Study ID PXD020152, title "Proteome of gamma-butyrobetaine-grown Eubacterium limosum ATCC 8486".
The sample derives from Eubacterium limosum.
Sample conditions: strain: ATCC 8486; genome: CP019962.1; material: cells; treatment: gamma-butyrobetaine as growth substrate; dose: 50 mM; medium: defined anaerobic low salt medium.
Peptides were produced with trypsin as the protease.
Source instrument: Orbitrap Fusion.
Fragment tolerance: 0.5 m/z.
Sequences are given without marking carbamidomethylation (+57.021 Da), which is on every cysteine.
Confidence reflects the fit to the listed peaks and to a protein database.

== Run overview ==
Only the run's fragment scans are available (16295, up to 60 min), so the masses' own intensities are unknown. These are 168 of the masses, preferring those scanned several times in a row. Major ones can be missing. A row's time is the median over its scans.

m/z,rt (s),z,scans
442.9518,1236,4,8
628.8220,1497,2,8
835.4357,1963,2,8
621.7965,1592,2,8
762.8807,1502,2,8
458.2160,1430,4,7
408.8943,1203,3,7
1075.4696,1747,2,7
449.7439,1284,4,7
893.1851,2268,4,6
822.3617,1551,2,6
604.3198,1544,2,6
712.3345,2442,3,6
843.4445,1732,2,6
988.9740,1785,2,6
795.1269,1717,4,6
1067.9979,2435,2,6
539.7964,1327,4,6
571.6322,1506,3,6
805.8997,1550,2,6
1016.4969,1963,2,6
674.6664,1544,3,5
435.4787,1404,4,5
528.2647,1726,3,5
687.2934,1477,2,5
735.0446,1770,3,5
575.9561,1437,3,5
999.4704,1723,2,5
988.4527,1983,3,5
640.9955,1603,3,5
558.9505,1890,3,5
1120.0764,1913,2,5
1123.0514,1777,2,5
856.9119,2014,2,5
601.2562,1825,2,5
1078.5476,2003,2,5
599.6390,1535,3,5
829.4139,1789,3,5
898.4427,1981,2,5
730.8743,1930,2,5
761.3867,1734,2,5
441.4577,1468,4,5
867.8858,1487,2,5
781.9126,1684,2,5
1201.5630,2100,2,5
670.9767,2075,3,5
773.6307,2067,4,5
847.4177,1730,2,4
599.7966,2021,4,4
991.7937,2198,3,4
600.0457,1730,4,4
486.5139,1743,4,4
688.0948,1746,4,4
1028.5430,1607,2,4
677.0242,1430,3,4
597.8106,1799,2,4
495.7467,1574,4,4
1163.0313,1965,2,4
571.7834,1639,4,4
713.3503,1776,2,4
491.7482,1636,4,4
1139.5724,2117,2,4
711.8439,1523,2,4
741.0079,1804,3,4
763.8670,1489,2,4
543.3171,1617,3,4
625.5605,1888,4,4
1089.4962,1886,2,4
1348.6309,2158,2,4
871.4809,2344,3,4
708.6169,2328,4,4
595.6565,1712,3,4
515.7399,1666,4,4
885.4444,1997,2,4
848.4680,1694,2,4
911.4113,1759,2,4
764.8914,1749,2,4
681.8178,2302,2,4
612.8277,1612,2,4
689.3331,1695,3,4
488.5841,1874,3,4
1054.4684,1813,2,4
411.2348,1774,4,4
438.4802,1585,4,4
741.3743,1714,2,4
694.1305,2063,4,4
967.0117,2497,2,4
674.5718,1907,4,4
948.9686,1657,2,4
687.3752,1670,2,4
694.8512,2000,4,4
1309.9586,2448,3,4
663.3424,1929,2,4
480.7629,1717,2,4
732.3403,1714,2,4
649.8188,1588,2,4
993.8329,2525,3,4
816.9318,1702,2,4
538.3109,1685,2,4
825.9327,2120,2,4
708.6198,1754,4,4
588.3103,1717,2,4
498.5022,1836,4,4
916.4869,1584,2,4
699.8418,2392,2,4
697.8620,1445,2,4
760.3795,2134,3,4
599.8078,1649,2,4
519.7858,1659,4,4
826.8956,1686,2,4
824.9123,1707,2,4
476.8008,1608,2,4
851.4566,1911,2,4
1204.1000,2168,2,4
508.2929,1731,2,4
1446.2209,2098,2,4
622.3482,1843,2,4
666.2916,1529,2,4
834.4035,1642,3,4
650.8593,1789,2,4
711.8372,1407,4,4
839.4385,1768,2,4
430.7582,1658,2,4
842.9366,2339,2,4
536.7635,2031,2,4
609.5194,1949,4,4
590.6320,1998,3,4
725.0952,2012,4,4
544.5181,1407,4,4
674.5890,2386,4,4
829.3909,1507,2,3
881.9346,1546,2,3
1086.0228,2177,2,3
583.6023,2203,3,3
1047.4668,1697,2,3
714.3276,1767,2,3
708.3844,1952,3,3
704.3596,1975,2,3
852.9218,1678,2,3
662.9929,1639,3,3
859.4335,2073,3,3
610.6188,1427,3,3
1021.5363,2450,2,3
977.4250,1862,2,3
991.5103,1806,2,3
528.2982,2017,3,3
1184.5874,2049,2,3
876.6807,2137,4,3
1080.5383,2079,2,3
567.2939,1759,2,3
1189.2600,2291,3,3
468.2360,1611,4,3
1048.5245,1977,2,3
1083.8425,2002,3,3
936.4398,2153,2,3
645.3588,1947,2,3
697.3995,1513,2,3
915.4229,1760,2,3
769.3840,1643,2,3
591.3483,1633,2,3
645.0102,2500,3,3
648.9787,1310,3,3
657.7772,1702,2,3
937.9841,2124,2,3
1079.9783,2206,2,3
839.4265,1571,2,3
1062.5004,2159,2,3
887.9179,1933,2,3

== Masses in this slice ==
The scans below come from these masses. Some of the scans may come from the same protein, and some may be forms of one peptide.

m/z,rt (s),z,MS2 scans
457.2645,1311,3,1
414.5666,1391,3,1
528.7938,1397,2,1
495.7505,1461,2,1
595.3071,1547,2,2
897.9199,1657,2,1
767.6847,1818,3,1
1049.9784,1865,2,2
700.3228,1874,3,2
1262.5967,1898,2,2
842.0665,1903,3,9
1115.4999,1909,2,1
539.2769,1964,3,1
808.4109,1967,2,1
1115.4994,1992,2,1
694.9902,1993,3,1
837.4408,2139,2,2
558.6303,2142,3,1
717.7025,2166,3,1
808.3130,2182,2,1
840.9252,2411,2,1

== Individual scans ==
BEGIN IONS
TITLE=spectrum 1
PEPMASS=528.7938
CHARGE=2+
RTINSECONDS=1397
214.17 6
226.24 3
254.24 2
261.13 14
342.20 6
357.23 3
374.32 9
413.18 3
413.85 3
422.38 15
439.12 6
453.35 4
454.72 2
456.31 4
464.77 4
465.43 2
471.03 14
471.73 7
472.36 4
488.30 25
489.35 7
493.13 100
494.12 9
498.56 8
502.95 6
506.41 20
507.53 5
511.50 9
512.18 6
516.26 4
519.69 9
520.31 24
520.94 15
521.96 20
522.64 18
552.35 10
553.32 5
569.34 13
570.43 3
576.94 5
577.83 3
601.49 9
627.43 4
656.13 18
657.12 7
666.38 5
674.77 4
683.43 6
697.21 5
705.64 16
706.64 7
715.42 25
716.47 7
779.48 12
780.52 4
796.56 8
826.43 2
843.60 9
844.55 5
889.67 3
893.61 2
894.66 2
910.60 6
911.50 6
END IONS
Top hit: GGVQNLNLNK [almost certain]
Assignments: y4 = 488.30; y6 = 715.42; y7^2 = 422.38; y2 = 261.13; b6 = 569.34; b8-17 = 779.48; b6-17 = 552.35; y5 = 601.49; y7 = 843.60; y3 = 374.32; parent-18^2 = 519.69; b8 = 796.56; y6 iso1 = 716.47; y4 iso1 = 489.35; b9 = 910.60; b7 = 683.43; b3 = 214.17; b4 = 342.20; y7 iso1 = 844.55; b7-17 = 666.38; b6-17 iso1 = 553.32; b8-17 iso1 = 780.52; b5 = 456.31; y3-17 = 357.23; b6 iso1 = 570.43; b9-17 = 893.61

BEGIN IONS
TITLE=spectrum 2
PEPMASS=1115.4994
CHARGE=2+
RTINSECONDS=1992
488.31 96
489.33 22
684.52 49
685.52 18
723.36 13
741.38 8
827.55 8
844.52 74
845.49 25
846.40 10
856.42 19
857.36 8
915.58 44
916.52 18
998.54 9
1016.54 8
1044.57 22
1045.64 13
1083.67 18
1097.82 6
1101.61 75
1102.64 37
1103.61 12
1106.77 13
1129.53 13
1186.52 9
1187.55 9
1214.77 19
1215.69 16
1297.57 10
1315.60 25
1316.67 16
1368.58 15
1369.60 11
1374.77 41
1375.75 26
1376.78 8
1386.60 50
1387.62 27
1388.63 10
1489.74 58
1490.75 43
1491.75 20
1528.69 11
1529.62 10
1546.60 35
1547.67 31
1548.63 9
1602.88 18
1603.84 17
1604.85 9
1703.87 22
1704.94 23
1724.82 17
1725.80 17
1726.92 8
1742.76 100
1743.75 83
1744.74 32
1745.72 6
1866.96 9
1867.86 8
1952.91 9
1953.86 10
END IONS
Top hit: M[Oxidation]SEYTLDCLGEACPVPLMK [almost certain]
Assignments: b15 = 1742.76; y4 = 488.31; b15 iso1 = 1743.75; y10 = 1101.61; y7 = 844.52; y13 = 1489.74; b12 = 1386.60; y6 = 684.52; y8 = 915.58; y13 iso1 = 1490.75; y12 = 1374.77; y10 iso1 = 1102.64; b13 = 1546.60; b13 iso1 = 1547.67; b12 iso1 = 1387.62; y12 iso1 = 1375.75; b11 = 1315.60; y7 iso1 = 845.49; y15 iso1 = 1704.94; y9 = 1044.57; y15 = 1703.87; y4 iso1 = 489.33; b7 = 856.42; y11 = 1214.77; y6 iso1 = 685.52; y8 iso1 = 916.52; y14 = 1602.88; y10-18 = 1083.67; y14 iso1 = 1603.84; b15-18 iso1 = 1725.80; b15-18 = 1724.82; b11 iso1 = 1316.67; y11 iso1 = 1215.69; b12-18 = 1368.58; b9 = 1129.53; parent-18^2 = 1106.77; y9 iso1 = 1045.64; b6-18 = 723.36; b13-18 = 1528.69; b12-18 iso1 = 1369.60; b11-18 = 1297.57; b13-18 iso1 = 1529.62; b17 iso1 = 1953.86; b10 = 1186.52; y16 = 1866.96; y17^2 or b8-18 = 998.54; b17 = 1952.91; b6 = 741.38; b8 = 1016.54; y16 iso1 = 1867.86; y7-17 = 827.55; b7 iso1 = 857.36

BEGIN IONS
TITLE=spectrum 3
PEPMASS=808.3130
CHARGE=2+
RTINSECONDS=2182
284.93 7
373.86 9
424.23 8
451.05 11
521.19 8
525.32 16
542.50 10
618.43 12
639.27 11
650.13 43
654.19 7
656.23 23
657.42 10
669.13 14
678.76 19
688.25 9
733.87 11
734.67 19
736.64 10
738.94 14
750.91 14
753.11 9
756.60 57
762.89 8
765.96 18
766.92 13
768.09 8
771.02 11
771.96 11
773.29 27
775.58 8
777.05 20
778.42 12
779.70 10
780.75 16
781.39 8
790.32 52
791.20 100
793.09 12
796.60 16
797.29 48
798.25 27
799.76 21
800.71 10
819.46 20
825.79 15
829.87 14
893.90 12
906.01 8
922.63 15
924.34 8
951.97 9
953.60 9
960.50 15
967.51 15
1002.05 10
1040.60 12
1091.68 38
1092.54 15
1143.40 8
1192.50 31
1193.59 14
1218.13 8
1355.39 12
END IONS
Top hit: EDM[Oxidation]EEFYMTYEL [almost certain]
Assignments: b6 = 797.29; b5 = 650.13; b8 = 1091.68; b9 = 1192.50; b6 iso1 = 798.25; y5 = 656.23; y6 = 819.46; y4 = 525.32; b8 iso1 = 1092.54; b7 = 960.50; b9 iso1 = 1193.59; b10 = 1355.39; y5 iso1 = 657.42; b4 = 521.19; y3 = 424.23

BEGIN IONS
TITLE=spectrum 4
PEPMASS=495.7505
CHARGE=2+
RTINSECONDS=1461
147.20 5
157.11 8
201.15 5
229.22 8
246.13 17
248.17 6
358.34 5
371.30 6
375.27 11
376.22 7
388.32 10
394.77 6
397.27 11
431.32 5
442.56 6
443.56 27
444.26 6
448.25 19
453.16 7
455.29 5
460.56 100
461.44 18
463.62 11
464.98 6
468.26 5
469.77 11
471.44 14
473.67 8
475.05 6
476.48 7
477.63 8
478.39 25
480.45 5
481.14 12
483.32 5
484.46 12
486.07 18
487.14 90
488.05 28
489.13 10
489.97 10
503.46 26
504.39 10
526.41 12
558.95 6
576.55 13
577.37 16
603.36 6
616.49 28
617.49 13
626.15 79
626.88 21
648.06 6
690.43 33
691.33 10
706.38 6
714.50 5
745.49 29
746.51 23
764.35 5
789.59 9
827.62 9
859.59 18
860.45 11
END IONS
Top hit: MNELDQIK [almost certain]
Assignments: parent-18^2 = 487.14; y6 = 745.49; y5 = 616.49; y4 = 503.46; y7 = 859.59; b2 = 246.13; y5 iso1 = 617.49; b3 = 375.27; y7 iso1 = 860.45; y3 = 388.32; y4 iso1 = 504.39; b2-17 = 229.22; b5 = 603.36; y3-17 = 371.30; b3-17 = 358.34; b6-17 = 714.50; y1 = 147.20

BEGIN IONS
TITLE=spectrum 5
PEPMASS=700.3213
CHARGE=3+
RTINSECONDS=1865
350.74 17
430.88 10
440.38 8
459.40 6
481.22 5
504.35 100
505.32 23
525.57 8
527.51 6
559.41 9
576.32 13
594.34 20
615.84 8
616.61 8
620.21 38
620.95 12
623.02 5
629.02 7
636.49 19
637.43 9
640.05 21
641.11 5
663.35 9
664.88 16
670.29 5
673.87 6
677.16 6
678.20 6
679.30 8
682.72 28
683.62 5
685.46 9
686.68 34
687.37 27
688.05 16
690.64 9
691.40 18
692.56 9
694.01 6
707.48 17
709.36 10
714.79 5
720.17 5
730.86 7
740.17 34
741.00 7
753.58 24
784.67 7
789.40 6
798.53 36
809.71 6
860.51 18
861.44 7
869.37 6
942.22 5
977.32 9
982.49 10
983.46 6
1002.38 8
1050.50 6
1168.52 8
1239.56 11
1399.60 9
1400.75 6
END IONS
Top hit: SEYTLDCLGEACPVPLM[Oxidation]K [almost certain]
Assignments: y4 = 504.35; b11^2 = 620.21; b14^2 = 798.53; b13-18^2 = 740.17; y13^2 = 753.58; y4 iso1 = 505.32; b5 = 594.34; b6-18 or b12-18^2 = 691.40; y7 = 860.51; y6^2 = 350.74; b11 = 1239.56; b6 = 709.36; b8 = 982.49; y7^2 = 430.88; b12 = 1399.60; y10^2 = 559.41; b17^2 = 977.32; y11^2 = 615.84; b10 = 1168.52; y7 iso1 = 861.44; b12 iso1 = 1400.75; b8 iso1 = 983.46; b7 = 869.37; b14-18^2 = 789.40; y16^2 = 942.22; b4 = 481.22

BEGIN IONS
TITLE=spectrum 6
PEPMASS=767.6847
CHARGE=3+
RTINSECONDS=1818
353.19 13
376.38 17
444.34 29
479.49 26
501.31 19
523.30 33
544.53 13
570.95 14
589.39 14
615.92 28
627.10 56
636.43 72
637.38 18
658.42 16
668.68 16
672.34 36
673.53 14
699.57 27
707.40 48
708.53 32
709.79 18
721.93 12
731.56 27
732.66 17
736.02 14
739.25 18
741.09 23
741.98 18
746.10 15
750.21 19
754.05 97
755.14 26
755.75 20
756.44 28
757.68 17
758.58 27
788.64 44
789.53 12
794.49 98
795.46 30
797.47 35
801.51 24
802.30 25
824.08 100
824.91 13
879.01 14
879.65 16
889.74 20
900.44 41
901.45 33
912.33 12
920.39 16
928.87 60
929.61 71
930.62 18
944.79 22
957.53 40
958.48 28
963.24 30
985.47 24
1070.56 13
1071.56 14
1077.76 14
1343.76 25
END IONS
Top hit: no confident match

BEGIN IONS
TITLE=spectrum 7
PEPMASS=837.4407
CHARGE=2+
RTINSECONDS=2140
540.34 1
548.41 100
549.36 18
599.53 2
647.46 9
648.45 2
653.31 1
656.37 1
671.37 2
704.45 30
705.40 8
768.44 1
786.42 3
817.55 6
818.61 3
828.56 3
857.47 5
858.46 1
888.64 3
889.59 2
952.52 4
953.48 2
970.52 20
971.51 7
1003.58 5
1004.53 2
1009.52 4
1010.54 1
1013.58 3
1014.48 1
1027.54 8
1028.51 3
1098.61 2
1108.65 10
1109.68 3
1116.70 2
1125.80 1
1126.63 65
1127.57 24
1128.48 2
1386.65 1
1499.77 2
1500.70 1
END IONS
Top hit: EALDELDALGVPYIR [almost certain]
Assignments: y4 = 548.41; b11 = 1126.63; y6 = 704.45; b11 iso1 = 1127.57; b9 = 970.52; y4 iso1 = 549.36; b11-18 = 1108.65; y5 = 647.46; b10 = 1027.54; y6 iso1 = 705.40; b9 iso1 = 971.51; y7 = 817.55; y9 = 1003.58; b8 = 857.47; b9-18 = 952.52; b10-18 = 1009.52; parent-18^2 = 828.56; y8 = 888.64; b11-18 iso1 = 1109.68; b10 iso1 = 1028.51; y7 iso1 = 818.61; b7 = 786.42; y5 iso1 = 648.45; b14 = 1499.77; y10 = 1116.70; y9 iso1 = 1004.53; b6 = 671.37; b9-18 iso1 = 953.48; y8 iso1 = 889.59; b8 iso1 = 858.46; b14 iso1 = 1500.70; b7-18 = 768.44

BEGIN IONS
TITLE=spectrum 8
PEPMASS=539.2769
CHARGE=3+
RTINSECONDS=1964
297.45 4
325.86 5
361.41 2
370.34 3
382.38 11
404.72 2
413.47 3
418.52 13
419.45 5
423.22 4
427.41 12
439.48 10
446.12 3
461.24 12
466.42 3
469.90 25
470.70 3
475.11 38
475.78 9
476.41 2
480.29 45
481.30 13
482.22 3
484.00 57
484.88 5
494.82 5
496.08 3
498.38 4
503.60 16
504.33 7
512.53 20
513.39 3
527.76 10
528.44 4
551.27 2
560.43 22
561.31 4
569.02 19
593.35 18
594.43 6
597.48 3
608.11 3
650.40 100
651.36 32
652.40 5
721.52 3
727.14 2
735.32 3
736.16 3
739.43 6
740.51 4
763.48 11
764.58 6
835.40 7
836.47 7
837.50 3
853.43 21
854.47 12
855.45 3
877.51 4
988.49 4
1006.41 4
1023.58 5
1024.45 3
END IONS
Top hit: ELHDMLNIGLGFEK [almost certain]
Assignments: y6 = 650.40; b8^2 = 484.00; y4 = 480.29; y6 iso1 = 651.36; b7 = 853.43; b9^2 = 512.53; b10^2 = 569.02; y5 = 593.35; b7-18^2 = 418.52; y4 iso1 = 481.30; b7^2 = 427.41; b7 iso1 = 854.47; y7 = 763.48; y7^2 = 382.38; y8^2 = 439.48; b7-18 = 835.40; y7 iso1 = 764.58; b6 = 739.43; y5 iso1 = 594.43; b9 = 1023.58; y8 = 877.51; y3 = 423.22; b6 iso1 = 740.51; b9 iso1 = 1024.45; b11^2 = 597.48

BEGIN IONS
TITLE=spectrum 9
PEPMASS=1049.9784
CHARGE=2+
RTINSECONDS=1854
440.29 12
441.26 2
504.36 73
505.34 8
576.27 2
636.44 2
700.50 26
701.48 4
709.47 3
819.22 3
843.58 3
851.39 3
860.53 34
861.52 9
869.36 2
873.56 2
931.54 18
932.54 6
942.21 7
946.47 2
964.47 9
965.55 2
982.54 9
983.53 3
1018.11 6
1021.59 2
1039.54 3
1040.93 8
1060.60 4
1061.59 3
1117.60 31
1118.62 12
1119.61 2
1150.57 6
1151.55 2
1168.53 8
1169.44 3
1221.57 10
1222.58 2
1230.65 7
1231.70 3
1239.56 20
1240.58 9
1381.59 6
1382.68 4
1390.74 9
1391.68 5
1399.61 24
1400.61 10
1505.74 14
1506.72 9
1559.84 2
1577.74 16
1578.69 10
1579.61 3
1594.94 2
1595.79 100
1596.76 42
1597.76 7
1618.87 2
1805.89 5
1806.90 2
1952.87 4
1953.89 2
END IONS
The same neutral mass as scan 5, at another charge and at about the same time. The peaks in common include that scan's b7, b8, b10, b11, b12, y4, y7 and y16^2.
Top hit: SEYTLDCLGEACPVPLM[Oxidation]K [almost certain]
Assignments: b14 = 1595.79; y4 = 504.36; b14 iso1 = 1596.76; y7 = 860.53; y10 = 1117.60; y6 = 700.50; b12 = 1399.61; b11 = 1239.56; y8 = 931.54; b14-18 = 1577.74; y13 = 1505.74; y10 iso1 = 1118.62; b14-18 iso1 = 1578.69; b11-18 = 1221.57; b12 iso1 = 1400.61; b8-18 = 964.47; y13 iso1 = 1506.72; b11 iso1 = 1240.58; b8 = 982.54; y12 = 1390.74; y7 iso1 = 861.52; y4 iso1 = 505.34; b10 = 1168.53; y16^2 = 942.21; y11 = 1230.65; b12-18 = 1381.59; y8 iso1 = 932.54; b10-18 = 1150.57; b16 = 1805.89; y12 iso1 = 1391.68; y9 = 1060.60; b17 = 1952.87; b12-18 iso1 = 1382.68; y6 iso1 = 701.48; b8 iso1 = 983.53; y7-17 = 843.58; b10 iso1 = 1169.44; y9 iso1 = 1061.59; b9 = 1039.54; b6 = 709.47; y11 iso1 = 1231.70; b7-18 = 851.39; b9-18 = 1021.59; b5-18 = 576.27; b8-18 iso1 = 965.55; b7 = 869.36; y14 = 1618.87; b17 iso1 = 1953.89; b16 iso1 = 1806.90

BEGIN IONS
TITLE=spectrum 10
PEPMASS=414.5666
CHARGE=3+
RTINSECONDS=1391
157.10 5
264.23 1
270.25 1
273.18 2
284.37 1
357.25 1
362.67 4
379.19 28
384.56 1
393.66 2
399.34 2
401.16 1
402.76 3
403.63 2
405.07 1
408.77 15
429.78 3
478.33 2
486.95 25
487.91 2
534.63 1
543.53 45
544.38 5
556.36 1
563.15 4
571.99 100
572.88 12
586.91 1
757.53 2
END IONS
Top hit: VGINTPDELRK [almost certain]
Assignments: y10^2 = 571.99; y9^2 = 543.53; y6^2 = 379.19; y8^2 = 486.95; parent-18^3 = 408.77; b2 = 157.10; y9^3 = 362.67; y7^2 = 429.78; y4^2 = 273.18

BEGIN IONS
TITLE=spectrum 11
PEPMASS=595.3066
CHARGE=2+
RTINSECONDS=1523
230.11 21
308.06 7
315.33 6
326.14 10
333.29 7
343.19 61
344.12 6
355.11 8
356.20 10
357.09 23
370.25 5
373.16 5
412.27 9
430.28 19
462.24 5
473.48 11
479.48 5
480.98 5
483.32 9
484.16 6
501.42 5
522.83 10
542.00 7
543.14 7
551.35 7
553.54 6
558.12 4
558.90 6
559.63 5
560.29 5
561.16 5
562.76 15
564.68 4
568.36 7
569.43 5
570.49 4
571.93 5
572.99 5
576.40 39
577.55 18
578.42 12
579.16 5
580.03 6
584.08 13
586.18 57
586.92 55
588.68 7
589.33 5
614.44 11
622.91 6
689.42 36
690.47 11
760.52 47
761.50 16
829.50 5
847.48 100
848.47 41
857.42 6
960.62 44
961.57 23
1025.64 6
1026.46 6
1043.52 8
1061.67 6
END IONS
Top hit: NDLSALNESVK [almost certain]
Assignments: y8 = 847.48; b3 = 343.19; parent-18^2 = 586.18; y7 = 760.52; y9 = 960.62; y8 iso1 = 848.47; y5 = 576.40; y6 = 689.42; y9 iso1 = 961.57; b2 = 230.11; b4 = 430.28; y5 iso1 = 577.55; y7 iso1 = 761.50; b6 = 614.44; y6 iso1 = 690.47; b3-17 = 326.14; b4-18 = 412.27; b5-18 = 483.32; b10 = 1043.52; y3 = 333.29; b10-18 = 1025.64; b8 = 857.42; y9^2 = 480.98; y4 = 462.24; b5 = 501.42

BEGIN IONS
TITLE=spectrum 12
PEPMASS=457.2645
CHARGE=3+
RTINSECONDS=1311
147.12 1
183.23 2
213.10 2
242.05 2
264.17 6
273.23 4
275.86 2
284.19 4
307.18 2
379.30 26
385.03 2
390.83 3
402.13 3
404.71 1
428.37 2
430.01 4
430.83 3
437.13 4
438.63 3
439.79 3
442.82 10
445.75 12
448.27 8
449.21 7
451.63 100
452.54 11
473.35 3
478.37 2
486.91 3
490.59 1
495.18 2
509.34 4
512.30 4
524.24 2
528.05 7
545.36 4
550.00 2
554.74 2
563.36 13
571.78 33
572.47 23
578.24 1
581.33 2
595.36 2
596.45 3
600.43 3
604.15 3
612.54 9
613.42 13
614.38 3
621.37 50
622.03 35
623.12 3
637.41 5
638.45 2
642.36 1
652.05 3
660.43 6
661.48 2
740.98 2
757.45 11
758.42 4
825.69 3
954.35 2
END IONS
Relative to scan 10, the neutral mass is about 128.09 Da heavier. Recurring here: scan 10's y4^2, y6^2, y7^2, y8^2 and y10^2.
Top hit: KVGINTPDELRK [almost certain]
Assignments: parent-18^3 = 451.63; y11^2 = 621.37; y10^2 = 571.78; y6^2 = 379.30; b6 = 613.42; y6 = 757.45; b11^2 or y11-18^2 = 612.54; y5 = 660.43; y6 iso1 = 758.42; y4 = 545.36; b5 = 512.30; y7^2 = 430.01; y4^2 = 273.23; b6 iso1 = 614.38; y8^2 = 486.91; b6-18 = 595.36; y5 iso1 = 661.48; y1 = 147.12

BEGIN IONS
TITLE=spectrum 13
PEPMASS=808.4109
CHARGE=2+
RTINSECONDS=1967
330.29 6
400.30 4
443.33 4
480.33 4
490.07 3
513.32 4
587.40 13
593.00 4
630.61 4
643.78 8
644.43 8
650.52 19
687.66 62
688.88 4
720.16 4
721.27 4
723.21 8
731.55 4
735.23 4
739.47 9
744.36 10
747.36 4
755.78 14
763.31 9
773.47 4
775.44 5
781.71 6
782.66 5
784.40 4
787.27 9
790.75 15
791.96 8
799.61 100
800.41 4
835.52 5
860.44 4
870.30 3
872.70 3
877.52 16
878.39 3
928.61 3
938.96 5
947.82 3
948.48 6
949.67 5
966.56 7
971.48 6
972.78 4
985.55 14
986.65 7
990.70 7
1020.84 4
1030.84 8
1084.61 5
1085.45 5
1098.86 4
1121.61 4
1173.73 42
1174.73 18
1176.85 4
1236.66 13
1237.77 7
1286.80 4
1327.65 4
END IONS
The same neutral mass as scan 8, at another charge and at about the same time. Recurring here: scan 8's b6, y4, y6, y7 and y8.
Top hit: ELHDMLNIGLGFEK [almost certain]
Assignments: parent-18^2 = 799.61; y12^2 = 687.66; y6 = 650.52; y8 = 877.52; y11 = 1236.66; y13^2 = 744.36; b6 = 739.47; y7 = 763.31; b8 = 966.56; y9 = 990.70; y11 iso1 = 1237.77; b8-18 = 948.48; b7-18 = 835.52; y4 = 480.33; y10 = 1121.61; y8-17 = 860.44; y8 iso1 = 878.39

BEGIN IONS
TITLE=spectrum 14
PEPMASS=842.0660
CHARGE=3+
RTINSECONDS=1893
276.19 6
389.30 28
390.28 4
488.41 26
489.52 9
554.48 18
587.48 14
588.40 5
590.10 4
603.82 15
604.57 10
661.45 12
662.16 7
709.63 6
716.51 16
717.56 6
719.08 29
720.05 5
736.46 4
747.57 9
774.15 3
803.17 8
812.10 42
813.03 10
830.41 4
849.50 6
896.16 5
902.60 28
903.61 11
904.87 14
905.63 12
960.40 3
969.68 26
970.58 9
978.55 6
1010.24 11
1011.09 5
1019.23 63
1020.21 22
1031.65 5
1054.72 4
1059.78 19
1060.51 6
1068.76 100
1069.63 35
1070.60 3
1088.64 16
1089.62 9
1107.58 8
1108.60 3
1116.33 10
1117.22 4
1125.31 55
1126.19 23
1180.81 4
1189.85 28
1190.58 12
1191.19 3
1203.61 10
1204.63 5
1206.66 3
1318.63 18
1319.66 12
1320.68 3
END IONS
Top hit: AQGHNVEIEEVDDGEWEVVIEK [almost certain]
Assignments: b19^2 = 1068.76; b18^2 = 1019.23; b20^2 = 1125.31; b15^2 = 812.10; b13^2 = 719.08; b21^2 = 1189.85; y7 = 902.60; y3 = 389.30; y4 = 488.41; b17^2 = 969.68; b19-18^2 = 1059.78; y11 = 1318.63; b10^2 = 554.48; y9 = 1088.64; y6 = 716.51; b11^2 = 603.82; b16^2 = 904.87; y5 = 587.48; y11 iso1 = 1319.66; b12^2 = 661.45; y7 iso1 = 903.61; b18-18^2 = 1010.24; b20-18^2 = 1116.33; y10 = 1203.61; y4 iso1 = 489.52; b14^2 = 747.57; b10 = 1107.58; y2 = 276.19; y12^2 = 709.63; b9 = 978.55; b8 = 849.50; y6 iso1 = 717.56; y8 = 1031.65; y10 iso1 = 1204.63; b16-18^2 = 896.16; y5 iso1 = 588.40; b21-18^2 = 1180.81; y3 iso1 = 390.28; b7 = 736.46; y13^2 = 774.15; b11 = 1206.66; b10 iso1 = 1108.60

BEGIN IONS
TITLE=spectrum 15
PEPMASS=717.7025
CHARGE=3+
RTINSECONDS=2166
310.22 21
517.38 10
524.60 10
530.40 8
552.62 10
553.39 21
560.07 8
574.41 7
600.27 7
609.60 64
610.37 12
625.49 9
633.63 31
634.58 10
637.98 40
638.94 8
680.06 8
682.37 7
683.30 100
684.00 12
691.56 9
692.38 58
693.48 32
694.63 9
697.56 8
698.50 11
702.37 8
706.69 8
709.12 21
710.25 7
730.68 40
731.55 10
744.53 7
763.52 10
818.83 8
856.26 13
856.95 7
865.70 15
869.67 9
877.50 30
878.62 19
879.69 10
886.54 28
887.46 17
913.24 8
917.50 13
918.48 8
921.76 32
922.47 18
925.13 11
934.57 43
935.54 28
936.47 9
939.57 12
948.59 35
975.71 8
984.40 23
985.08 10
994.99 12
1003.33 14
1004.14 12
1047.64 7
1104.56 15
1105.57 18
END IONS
Top hit: ALDDDSVGIFAIGNAPTALYK [almost certain]
Assignments: b12^2 = 609.60; y6 = 692.38; y9 = 934.57; b13^2 = 637.98; b15^2 = 730.68; b19^2 = 921.76; y6 iso1 = 693.48; y12^2 = 633.63; y8 = 877.50; y9 iso1 = 935.54; b9 = 886.54; y2 = 310.22; y8 iso1 = 878.62; b9 iso1 = 887.46; b11 = 1104.56; b20^2 = 1003.33; y9-17 or y18-18^2 = 917.50; y10^2 = 524.60; b10^2 = 517.38; y7 = 763.52; y11^2 = 560.07; b5 = 530.40; y10 = 1047.64

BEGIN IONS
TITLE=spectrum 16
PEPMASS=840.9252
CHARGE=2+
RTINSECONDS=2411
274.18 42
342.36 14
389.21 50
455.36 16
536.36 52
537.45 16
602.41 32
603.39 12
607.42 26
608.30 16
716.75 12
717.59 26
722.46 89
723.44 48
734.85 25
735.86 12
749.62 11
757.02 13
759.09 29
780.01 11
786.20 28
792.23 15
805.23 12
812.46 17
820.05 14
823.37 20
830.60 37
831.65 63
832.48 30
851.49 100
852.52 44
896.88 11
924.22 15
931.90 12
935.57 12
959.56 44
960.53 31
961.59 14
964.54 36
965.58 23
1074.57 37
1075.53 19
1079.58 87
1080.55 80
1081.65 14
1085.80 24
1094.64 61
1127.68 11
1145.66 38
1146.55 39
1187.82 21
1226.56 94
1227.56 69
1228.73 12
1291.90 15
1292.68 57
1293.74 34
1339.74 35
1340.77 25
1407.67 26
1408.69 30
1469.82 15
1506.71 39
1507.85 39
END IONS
Top hit: VLELFDLEDAFDVR [almost certain]
Assignments: y7 = 851.49; y10 = 1226.56; y6 = 722.46; y9 = 1079.58; y10 iso1 = 1227.56; parent-18^2 = 831.65; b11 = 1292.68; y4 = 536.36; y3 = 389.21; y6 iso1 = 723.44; b8 = 959.56; y7 iso1 = 852.52; y2 = 274.18; b13 iso1 = 1507.85; b13 = 1506.71; b10 = 1145.66; b9 = 1074.57; b7 = 830.60; y8 = 964.54; y11 = 1339.74; b11 iso1 = 1293.74; b5 = 602.41; b8 iso1 = 960.53; y5 = 607.42; b6 = 717.59; b12 = 1407.67; y11 iso1 = 1340.77; y12^2 = 734.85; y8 iso1 = 965.58; b9 iso1 = 1075.53; b7-18 = 812.46; y4 iso1 = 537.45; b4 = 455.36; b3 = 342.36; b5 iso1 = 603.39; b10-18 = 1127.68

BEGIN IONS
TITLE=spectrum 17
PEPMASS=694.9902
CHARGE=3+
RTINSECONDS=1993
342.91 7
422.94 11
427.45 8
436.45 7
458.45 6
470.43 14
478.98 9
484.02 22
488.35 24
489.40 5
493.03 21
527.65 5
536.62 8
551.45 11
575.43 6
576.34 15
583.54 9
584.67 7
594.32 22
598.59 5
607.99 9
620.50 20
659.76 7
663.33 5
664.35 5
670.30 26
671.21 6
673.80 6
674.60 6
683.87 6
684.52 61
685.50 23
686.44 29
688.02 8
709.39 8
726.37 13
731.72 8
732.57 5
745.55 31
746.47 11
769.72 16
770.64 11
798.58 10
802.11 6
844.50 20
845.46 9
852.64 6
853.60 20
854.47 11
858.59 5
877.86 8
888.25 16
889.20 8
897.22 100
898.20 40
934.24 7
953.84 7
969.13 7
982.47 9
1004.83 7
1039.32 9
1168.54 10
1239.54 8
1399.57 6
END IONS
Compared with scan 5, this peptide measures about 15.99 Da lighter. Recurring here: scan 5's b5, b6, b8, b10, b11, b11^2, b12 and b14^2. Shifted by that mass, divided by the ion's charge: that scan's b17^2 to 969.13, y4 to 488.35, y6^2 to 342.91, y7 to 844.50, y7^2 to 422.94.
Top hit: SEYTLDCLGEACPVPLMK [almost certain]
Assignments: y6 = 684.52; y13^2 = 745.55; y4 = 488.35; y6 iso1 = 685.50; b5 = 594.32; b11^2 = 620.50; y7 = 844.50; y4-18 = 470.43; y10^2 = 551.45; y7^2 = 422.94; b14^2 = 798.58; b10 = 1168.54; b9 = 1039.32; y7 iso1 = 845.46; b8 = 982.47; y11^2 = 607.99; y12^2 = 688.02; b11 = 1239.54; b6 = 709.39; b17^2 = 969.13; y16^2 = 934.24; y6^2 = 342.91; y8^2 = 458.45; y14^2 = 802.11; b12 = 1399.57; y15^2 = 852.64; y4 iso1 = 489.40

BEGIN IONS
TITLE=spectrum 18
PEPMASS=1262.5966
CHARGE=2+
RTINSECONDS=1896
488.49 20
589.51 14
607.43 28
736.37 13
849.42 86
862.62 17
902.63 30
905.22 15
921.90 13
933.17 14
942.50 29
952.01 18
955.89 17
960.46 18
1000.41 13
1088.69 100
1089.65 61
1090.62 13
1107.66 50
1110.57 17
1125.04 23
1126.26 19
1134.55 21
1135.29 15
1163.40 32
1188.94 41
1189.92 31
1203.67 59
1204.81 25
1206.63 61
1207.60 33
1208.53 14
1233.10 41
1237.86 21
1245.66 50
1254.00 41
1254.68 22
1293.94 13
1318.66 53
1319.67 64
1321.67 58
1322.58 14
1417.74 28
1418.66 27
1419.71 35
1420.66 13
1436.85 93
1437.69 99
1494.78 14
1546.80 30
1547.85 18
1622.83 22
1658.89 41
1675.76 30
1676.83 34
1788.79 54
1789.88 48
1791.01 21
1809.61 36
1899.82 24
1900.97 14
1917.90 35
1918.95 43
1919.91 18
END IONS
The same neutral mass as scan 14, in a different charge state and at about the same time. Shared peaks include scan 14's b11, b16^2, b20^2, y4, y7, y9, y10 and y11.
Top hit: AQGHNVEIEEVDDGEWEVVIEK [almost certain]
Assignments: y9 = 1088.69; b13 iso1 = 1437.69; b13 = 1436.85; b8 = 849.42; b11 = 1206.63; y9 iso1 = 1089.65; y10 = 1203.67; b12 = 1321.67; y15 = 1788.79; y11 = 1318.66; b10 = 1107.66; y15 iso1 = 1789.88; y16 iso1 = 1918.95; parent-18^2 = 1254.00; y16 = 1917.90; y14 iso1 = 1676.83; b11 iso1 = 1207.60; y20^2 = 1163.40; y7 = 902.63; y14 = 1675.76; y13 = 1546.80; b6 = 607.43; y12 = 1417.74; y10 iso1 = 1204.81; b20^2 = 1125.04; b15 = 1622.83; y19^2 = 1134.55; y4 = 488.49; y13 iso1 = 1547.85; b9-18 = 960.46; b16^2 = 905.22; b12 iso1 = 1322.58; b6-18 = 589.51; b7 = 736.37

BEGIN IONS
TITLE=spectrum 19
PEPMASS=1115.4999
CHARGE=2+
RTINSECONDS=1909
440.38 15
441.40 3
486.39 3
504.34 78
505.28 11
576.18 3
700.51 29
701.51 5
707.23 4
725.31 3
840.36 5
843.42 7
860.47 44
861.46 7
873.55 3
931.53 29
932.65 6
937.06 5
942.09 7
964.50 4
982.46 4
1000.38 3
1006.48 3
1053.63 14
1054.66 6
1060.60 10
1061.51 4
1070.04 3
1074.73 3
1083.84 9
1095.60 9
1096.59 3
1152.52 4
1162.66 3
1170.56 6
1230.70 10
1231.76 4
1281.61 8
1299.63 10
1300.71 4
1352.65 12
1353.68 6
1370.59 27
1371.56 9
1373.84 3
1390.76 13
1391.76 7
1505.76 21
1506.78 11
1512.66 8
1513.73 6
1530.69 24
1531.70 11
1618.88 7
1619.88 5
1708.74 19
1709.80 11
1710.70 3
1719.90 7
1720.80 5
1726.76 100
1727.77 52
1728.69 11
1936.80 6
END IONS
Relative to scan 9, the neutral mass is about 131.04 Da heavier. Recurring here: scan 9's y7, y8, y9, y11, y12, y13, y14 and y16^2. Shifted by that mass: that scan's b6 to 840.36 (b7 here), b7 to 1000.38 (b8 here), b9 to 1170.56 (b10 here), b10 to 1299.63 (b11 here), b11 to 1370.59 (b12 here).
Top hit: MSEYTLDCLGEACPVPLM[Oxidation]K [almost certain]
Assignments: b15 = 1726.76; y4 = 504.34; b15 iso1 = 1727.77; y7 = 860.47; y8 = 931.53; y6 = 700.51; b12 = 1370.59; b13 = 1530.69; y13 = 1505.76; b15-18 = 1708.74; y12 = 1390.76; b12-18 = 1352.65; y13 iso1 = 1506.78; b15-18 iso1 = 1709.80; y4 iso1 = 505.28; b13 iso1 = 1531.70; y9 = 1060.60; y11 = 1230.70; b11 = 1299.63; b12 iso1 = 1371.56; b9-18 = 1095.60; b13-18 = 1512.66; b11-18 = 1281.61; y12 iso1 = 1391.76; y7 iso1 = 861.46; y7-17 = 843.42; y16^2 = 942.09; y15 = 1719.90; y14 = 1618.88; b10 = 1170.56; b17 = 1936.80; y8 iso1 = 932.65; b13-18 iso1 = 1513.73; b12-18 iso1 = 1353.68; y14 iso1 = 1619.88; y15 iso1 = 1720.80; b7 = 840.36; y6 iso1 = 701.51; b10-18 = 1152.52; b11 iso1 = 1300.71; y11 iso1 = 1231.76; b8-18 = 982.46; y9 iso1 = 1061.51; b9-18 iso1 = 1096.59; b6 = 725.31; y4-18 = 486.39; y17^2 = 1006.48; b8 = 1000.38; y12-17 = 1373.84

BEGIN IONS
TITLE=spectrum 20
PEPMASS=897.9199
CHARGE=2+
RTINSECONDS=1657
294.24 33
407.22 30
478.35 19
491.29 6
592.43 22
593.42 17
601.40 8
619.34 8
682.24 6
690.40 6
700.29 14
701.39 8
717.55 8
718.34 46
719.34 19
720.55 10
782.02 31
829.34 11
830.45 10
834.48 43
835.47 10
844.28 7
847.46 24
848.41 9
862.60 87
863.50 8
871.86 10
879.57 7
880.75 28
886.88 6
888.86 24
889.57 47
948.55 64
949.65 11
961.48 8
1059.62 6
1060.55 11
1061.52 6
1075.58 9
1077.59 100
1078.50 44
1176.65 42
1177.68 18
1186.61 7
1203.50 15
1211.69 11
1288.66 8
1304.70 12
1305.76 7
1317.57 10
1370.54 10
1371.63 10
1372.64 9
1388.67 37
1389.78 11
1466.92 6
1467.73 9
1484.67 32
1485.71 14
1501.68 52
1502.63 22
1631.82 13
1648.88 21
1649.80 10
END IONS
Top hit: TMEEQVENNQNAIFK [almost certain]
Assignments: y9 = 1077.59; y8 = 948.55; b13 = 1501.68; b6 = 718.34; y9 iso1 = 1078.50; y7 = 834.48; y10 = 1176.65; b12 = 1388.67; y2 = 294.24; b13-17 = 1484.67; y13^2 = 782.02; y3 = 407.22; b7 or y14^2 = 847.46; parent-18^2 = 888.86; b13 iso1 = 1502.63; y5 = 592.43; b14 = 1648.88; y4 = 478.35; b6 iso1 = 719.34; y10 iso1 = 1177.68; b10 = 1203.50; b6-18 = 700.29; b13-17 iso1 = 1485.71; b14-17 = 1631.82; y11 = 1304.70; y9-17 = 1060.55; b12 iso1 = 1389.78; y8 iso1 = 949.65; b7-18 = 829.34; b11 = 1317.57; b12-17 = 1371.63; b14 iso1 = 1649.80; y7 iso1 = 835.47; b12-18 = 1370.54; b12-17 iso1 = 1372.64; b9 = 1075.58; y12^2 = 717.55; b5 = 619.34; b8 = 961.48; b5-18 = 601.40; b10-17 = 1186.61; y11 iso1 = 1305.76; y9-18 = 1059.62; a6 = 690.40; b4 = 491.29; y9-17 iso1 = 1061.52

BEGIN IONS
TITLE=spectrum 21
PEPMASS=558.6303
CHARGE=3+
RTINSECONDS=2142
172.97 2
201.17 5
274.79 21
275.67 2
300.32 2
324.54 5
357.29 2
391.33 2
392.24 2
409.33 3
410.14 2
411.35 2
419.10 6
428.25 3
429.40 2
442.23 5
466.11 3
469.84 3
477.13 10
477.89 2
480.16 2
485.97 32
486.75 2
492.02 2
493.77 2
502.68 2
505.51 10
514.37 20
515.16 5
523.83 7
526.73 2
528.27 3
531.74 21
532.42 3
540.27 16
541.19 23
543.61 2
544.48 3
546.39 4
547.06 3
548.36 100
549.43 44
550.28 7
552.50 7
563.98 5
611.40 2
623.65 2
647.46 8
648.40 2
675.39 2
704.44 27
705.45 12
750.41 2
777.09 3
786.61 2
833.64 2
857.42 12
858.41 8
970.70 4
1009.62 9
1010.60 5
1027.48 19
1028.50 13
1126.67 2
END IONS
The same neutral mass as scan 7, at another charge and at about the same time. The peaks in common include scan 7's b8, b10, b11, y4, y5 and y6.
Top hit: EALDELDALGVPYIR [almost certain]
Assignments: y4 = 548.36; y4 iso1 = 549.43; b9^2 = 485.97; y6 = 704.44; y4^2 = 274.79; b10^2 = 514.37; b10 = 1027.48; b5-18 = 540.27; b10 iso1 = 1028.50; b8 = 857.42; y6 iso1 = 705.45; b10-18^2 = 505.51; b8 iso1 = 858.41; y5 = 647.46; b2 = 201.17; b11^2 = 563.98; y7^2 = 409.33; y5 iso1 = 648.40; b14^2 = 750.41; b11 = 1126.67

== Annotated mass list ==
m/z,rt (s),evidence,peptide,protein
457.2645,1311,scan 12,KVGINTPDELRK,TfoX/Sxy family DNA transformation protein (A0A0U3GBA3)
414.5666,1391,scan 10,VGINTPDELRK,TfoX/Sxy family DNA transformation protein (A0A0U3GBA3)
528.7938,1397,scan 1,GGVQNLNLNK,TfoX/Sxy family DNA transformation protein (A0A0U3GBA3)
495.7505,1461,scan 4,MNELDQIK,TfoX/Sxy family DNA transformation protein (A0A0U3GBA3)
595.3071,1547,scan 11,NDLSALNESVK,Lipoprotein (A0AAC9W2D7)
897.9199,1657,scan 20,TMEEQVENNQNAIFK,Lipoprotein (A0AAC9W2D7)
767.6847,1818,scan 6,not assigned,-
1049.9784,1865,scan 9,SEYTLDCLGEACPVPLM[Oxidation]K,Response regulator SirA (A0AAC9QRZ5)
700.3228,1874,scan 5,SEYTLDCLGEACPVPLM[Oxidation]K,Response regulator SirA (A0AAC9QRZ5)
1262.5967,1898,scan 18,AQGHNVEIEEVDDGEWEVVIEK,Response regulator SirA (A0AAC9QRZ5)
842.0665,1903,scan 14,AQGHNVEIEEVDDGEWEVVIEK,Response regulator SirA (A0AAC9QRZ5)
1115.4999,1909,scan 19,MSEYTLDCLGEACPVPLM[Oxidation]K,Response regulator SirA (A0AAC9QRZ5)
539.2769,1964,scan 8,ELHDMLNIGLGFEK,TfoX/Sxy family DNA transformation protein (A0A0U3GBA3)
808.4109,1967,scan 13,ELHDMLNIGLGFEK,TfoX/Sxy family DNA transformation protein (A0A0U3GBA3)
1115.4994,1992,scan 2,M[Oxidation]SEYTLDCLGEACPVPLMK,Response regulator SirA (A0AAC9QRZ5)
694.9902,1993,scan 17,SEYTLDCLGEACPVPLMK,Response regulator SirA (A0AAC9QRZ5)
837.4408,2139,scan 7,EALDELDALGVPYIR,cbiC
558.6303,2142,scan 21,EALDELDALGVPYIR,cbiC
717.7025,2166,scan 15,ALDDDSVGIFAIGNAPTALYK,cbiC
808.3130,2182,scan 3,EDM[Oxidation]EEFYMTYEL,TfoX/Sxy family DNA transformation protein (A0A0U3GBA3)
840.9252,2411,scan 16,VLELFDLEDAFDVR,Uncharacterized protein (A0AAC9W540)

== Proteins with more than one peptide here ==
- Scans 1, 3, 4, 8, 10, 12 and 13: 6 peptides of TfoX/Sxy family DNA transformation protein (B2M23_09015, A0A0U3GBA3). These scans cover residues 1-22, 26-37, 50-59 and 81-92 of its 92 residues.
- Scans 2, 5, 9, 14, 17, 18 and 19: 3 peptides of Response regulator SirA (B2M23_03320, A0AAC9QRZ5). These scans cover residues 1-19 and 52-73 of its 75 residues.
- Scans 7, 15 and 21: 2 peptides of Precorrin-8X methylmutase (cbiC, A0AAC9QV06). These scans cover residues 123-143 and 173-187 of its 213 residues.
- Scans 11 and 20: 2 peptides of Lipoprotein (B2M23_08570, A0AAC9W2D7). These scans cover residues 38-52 and 129-139 of its 167 residues.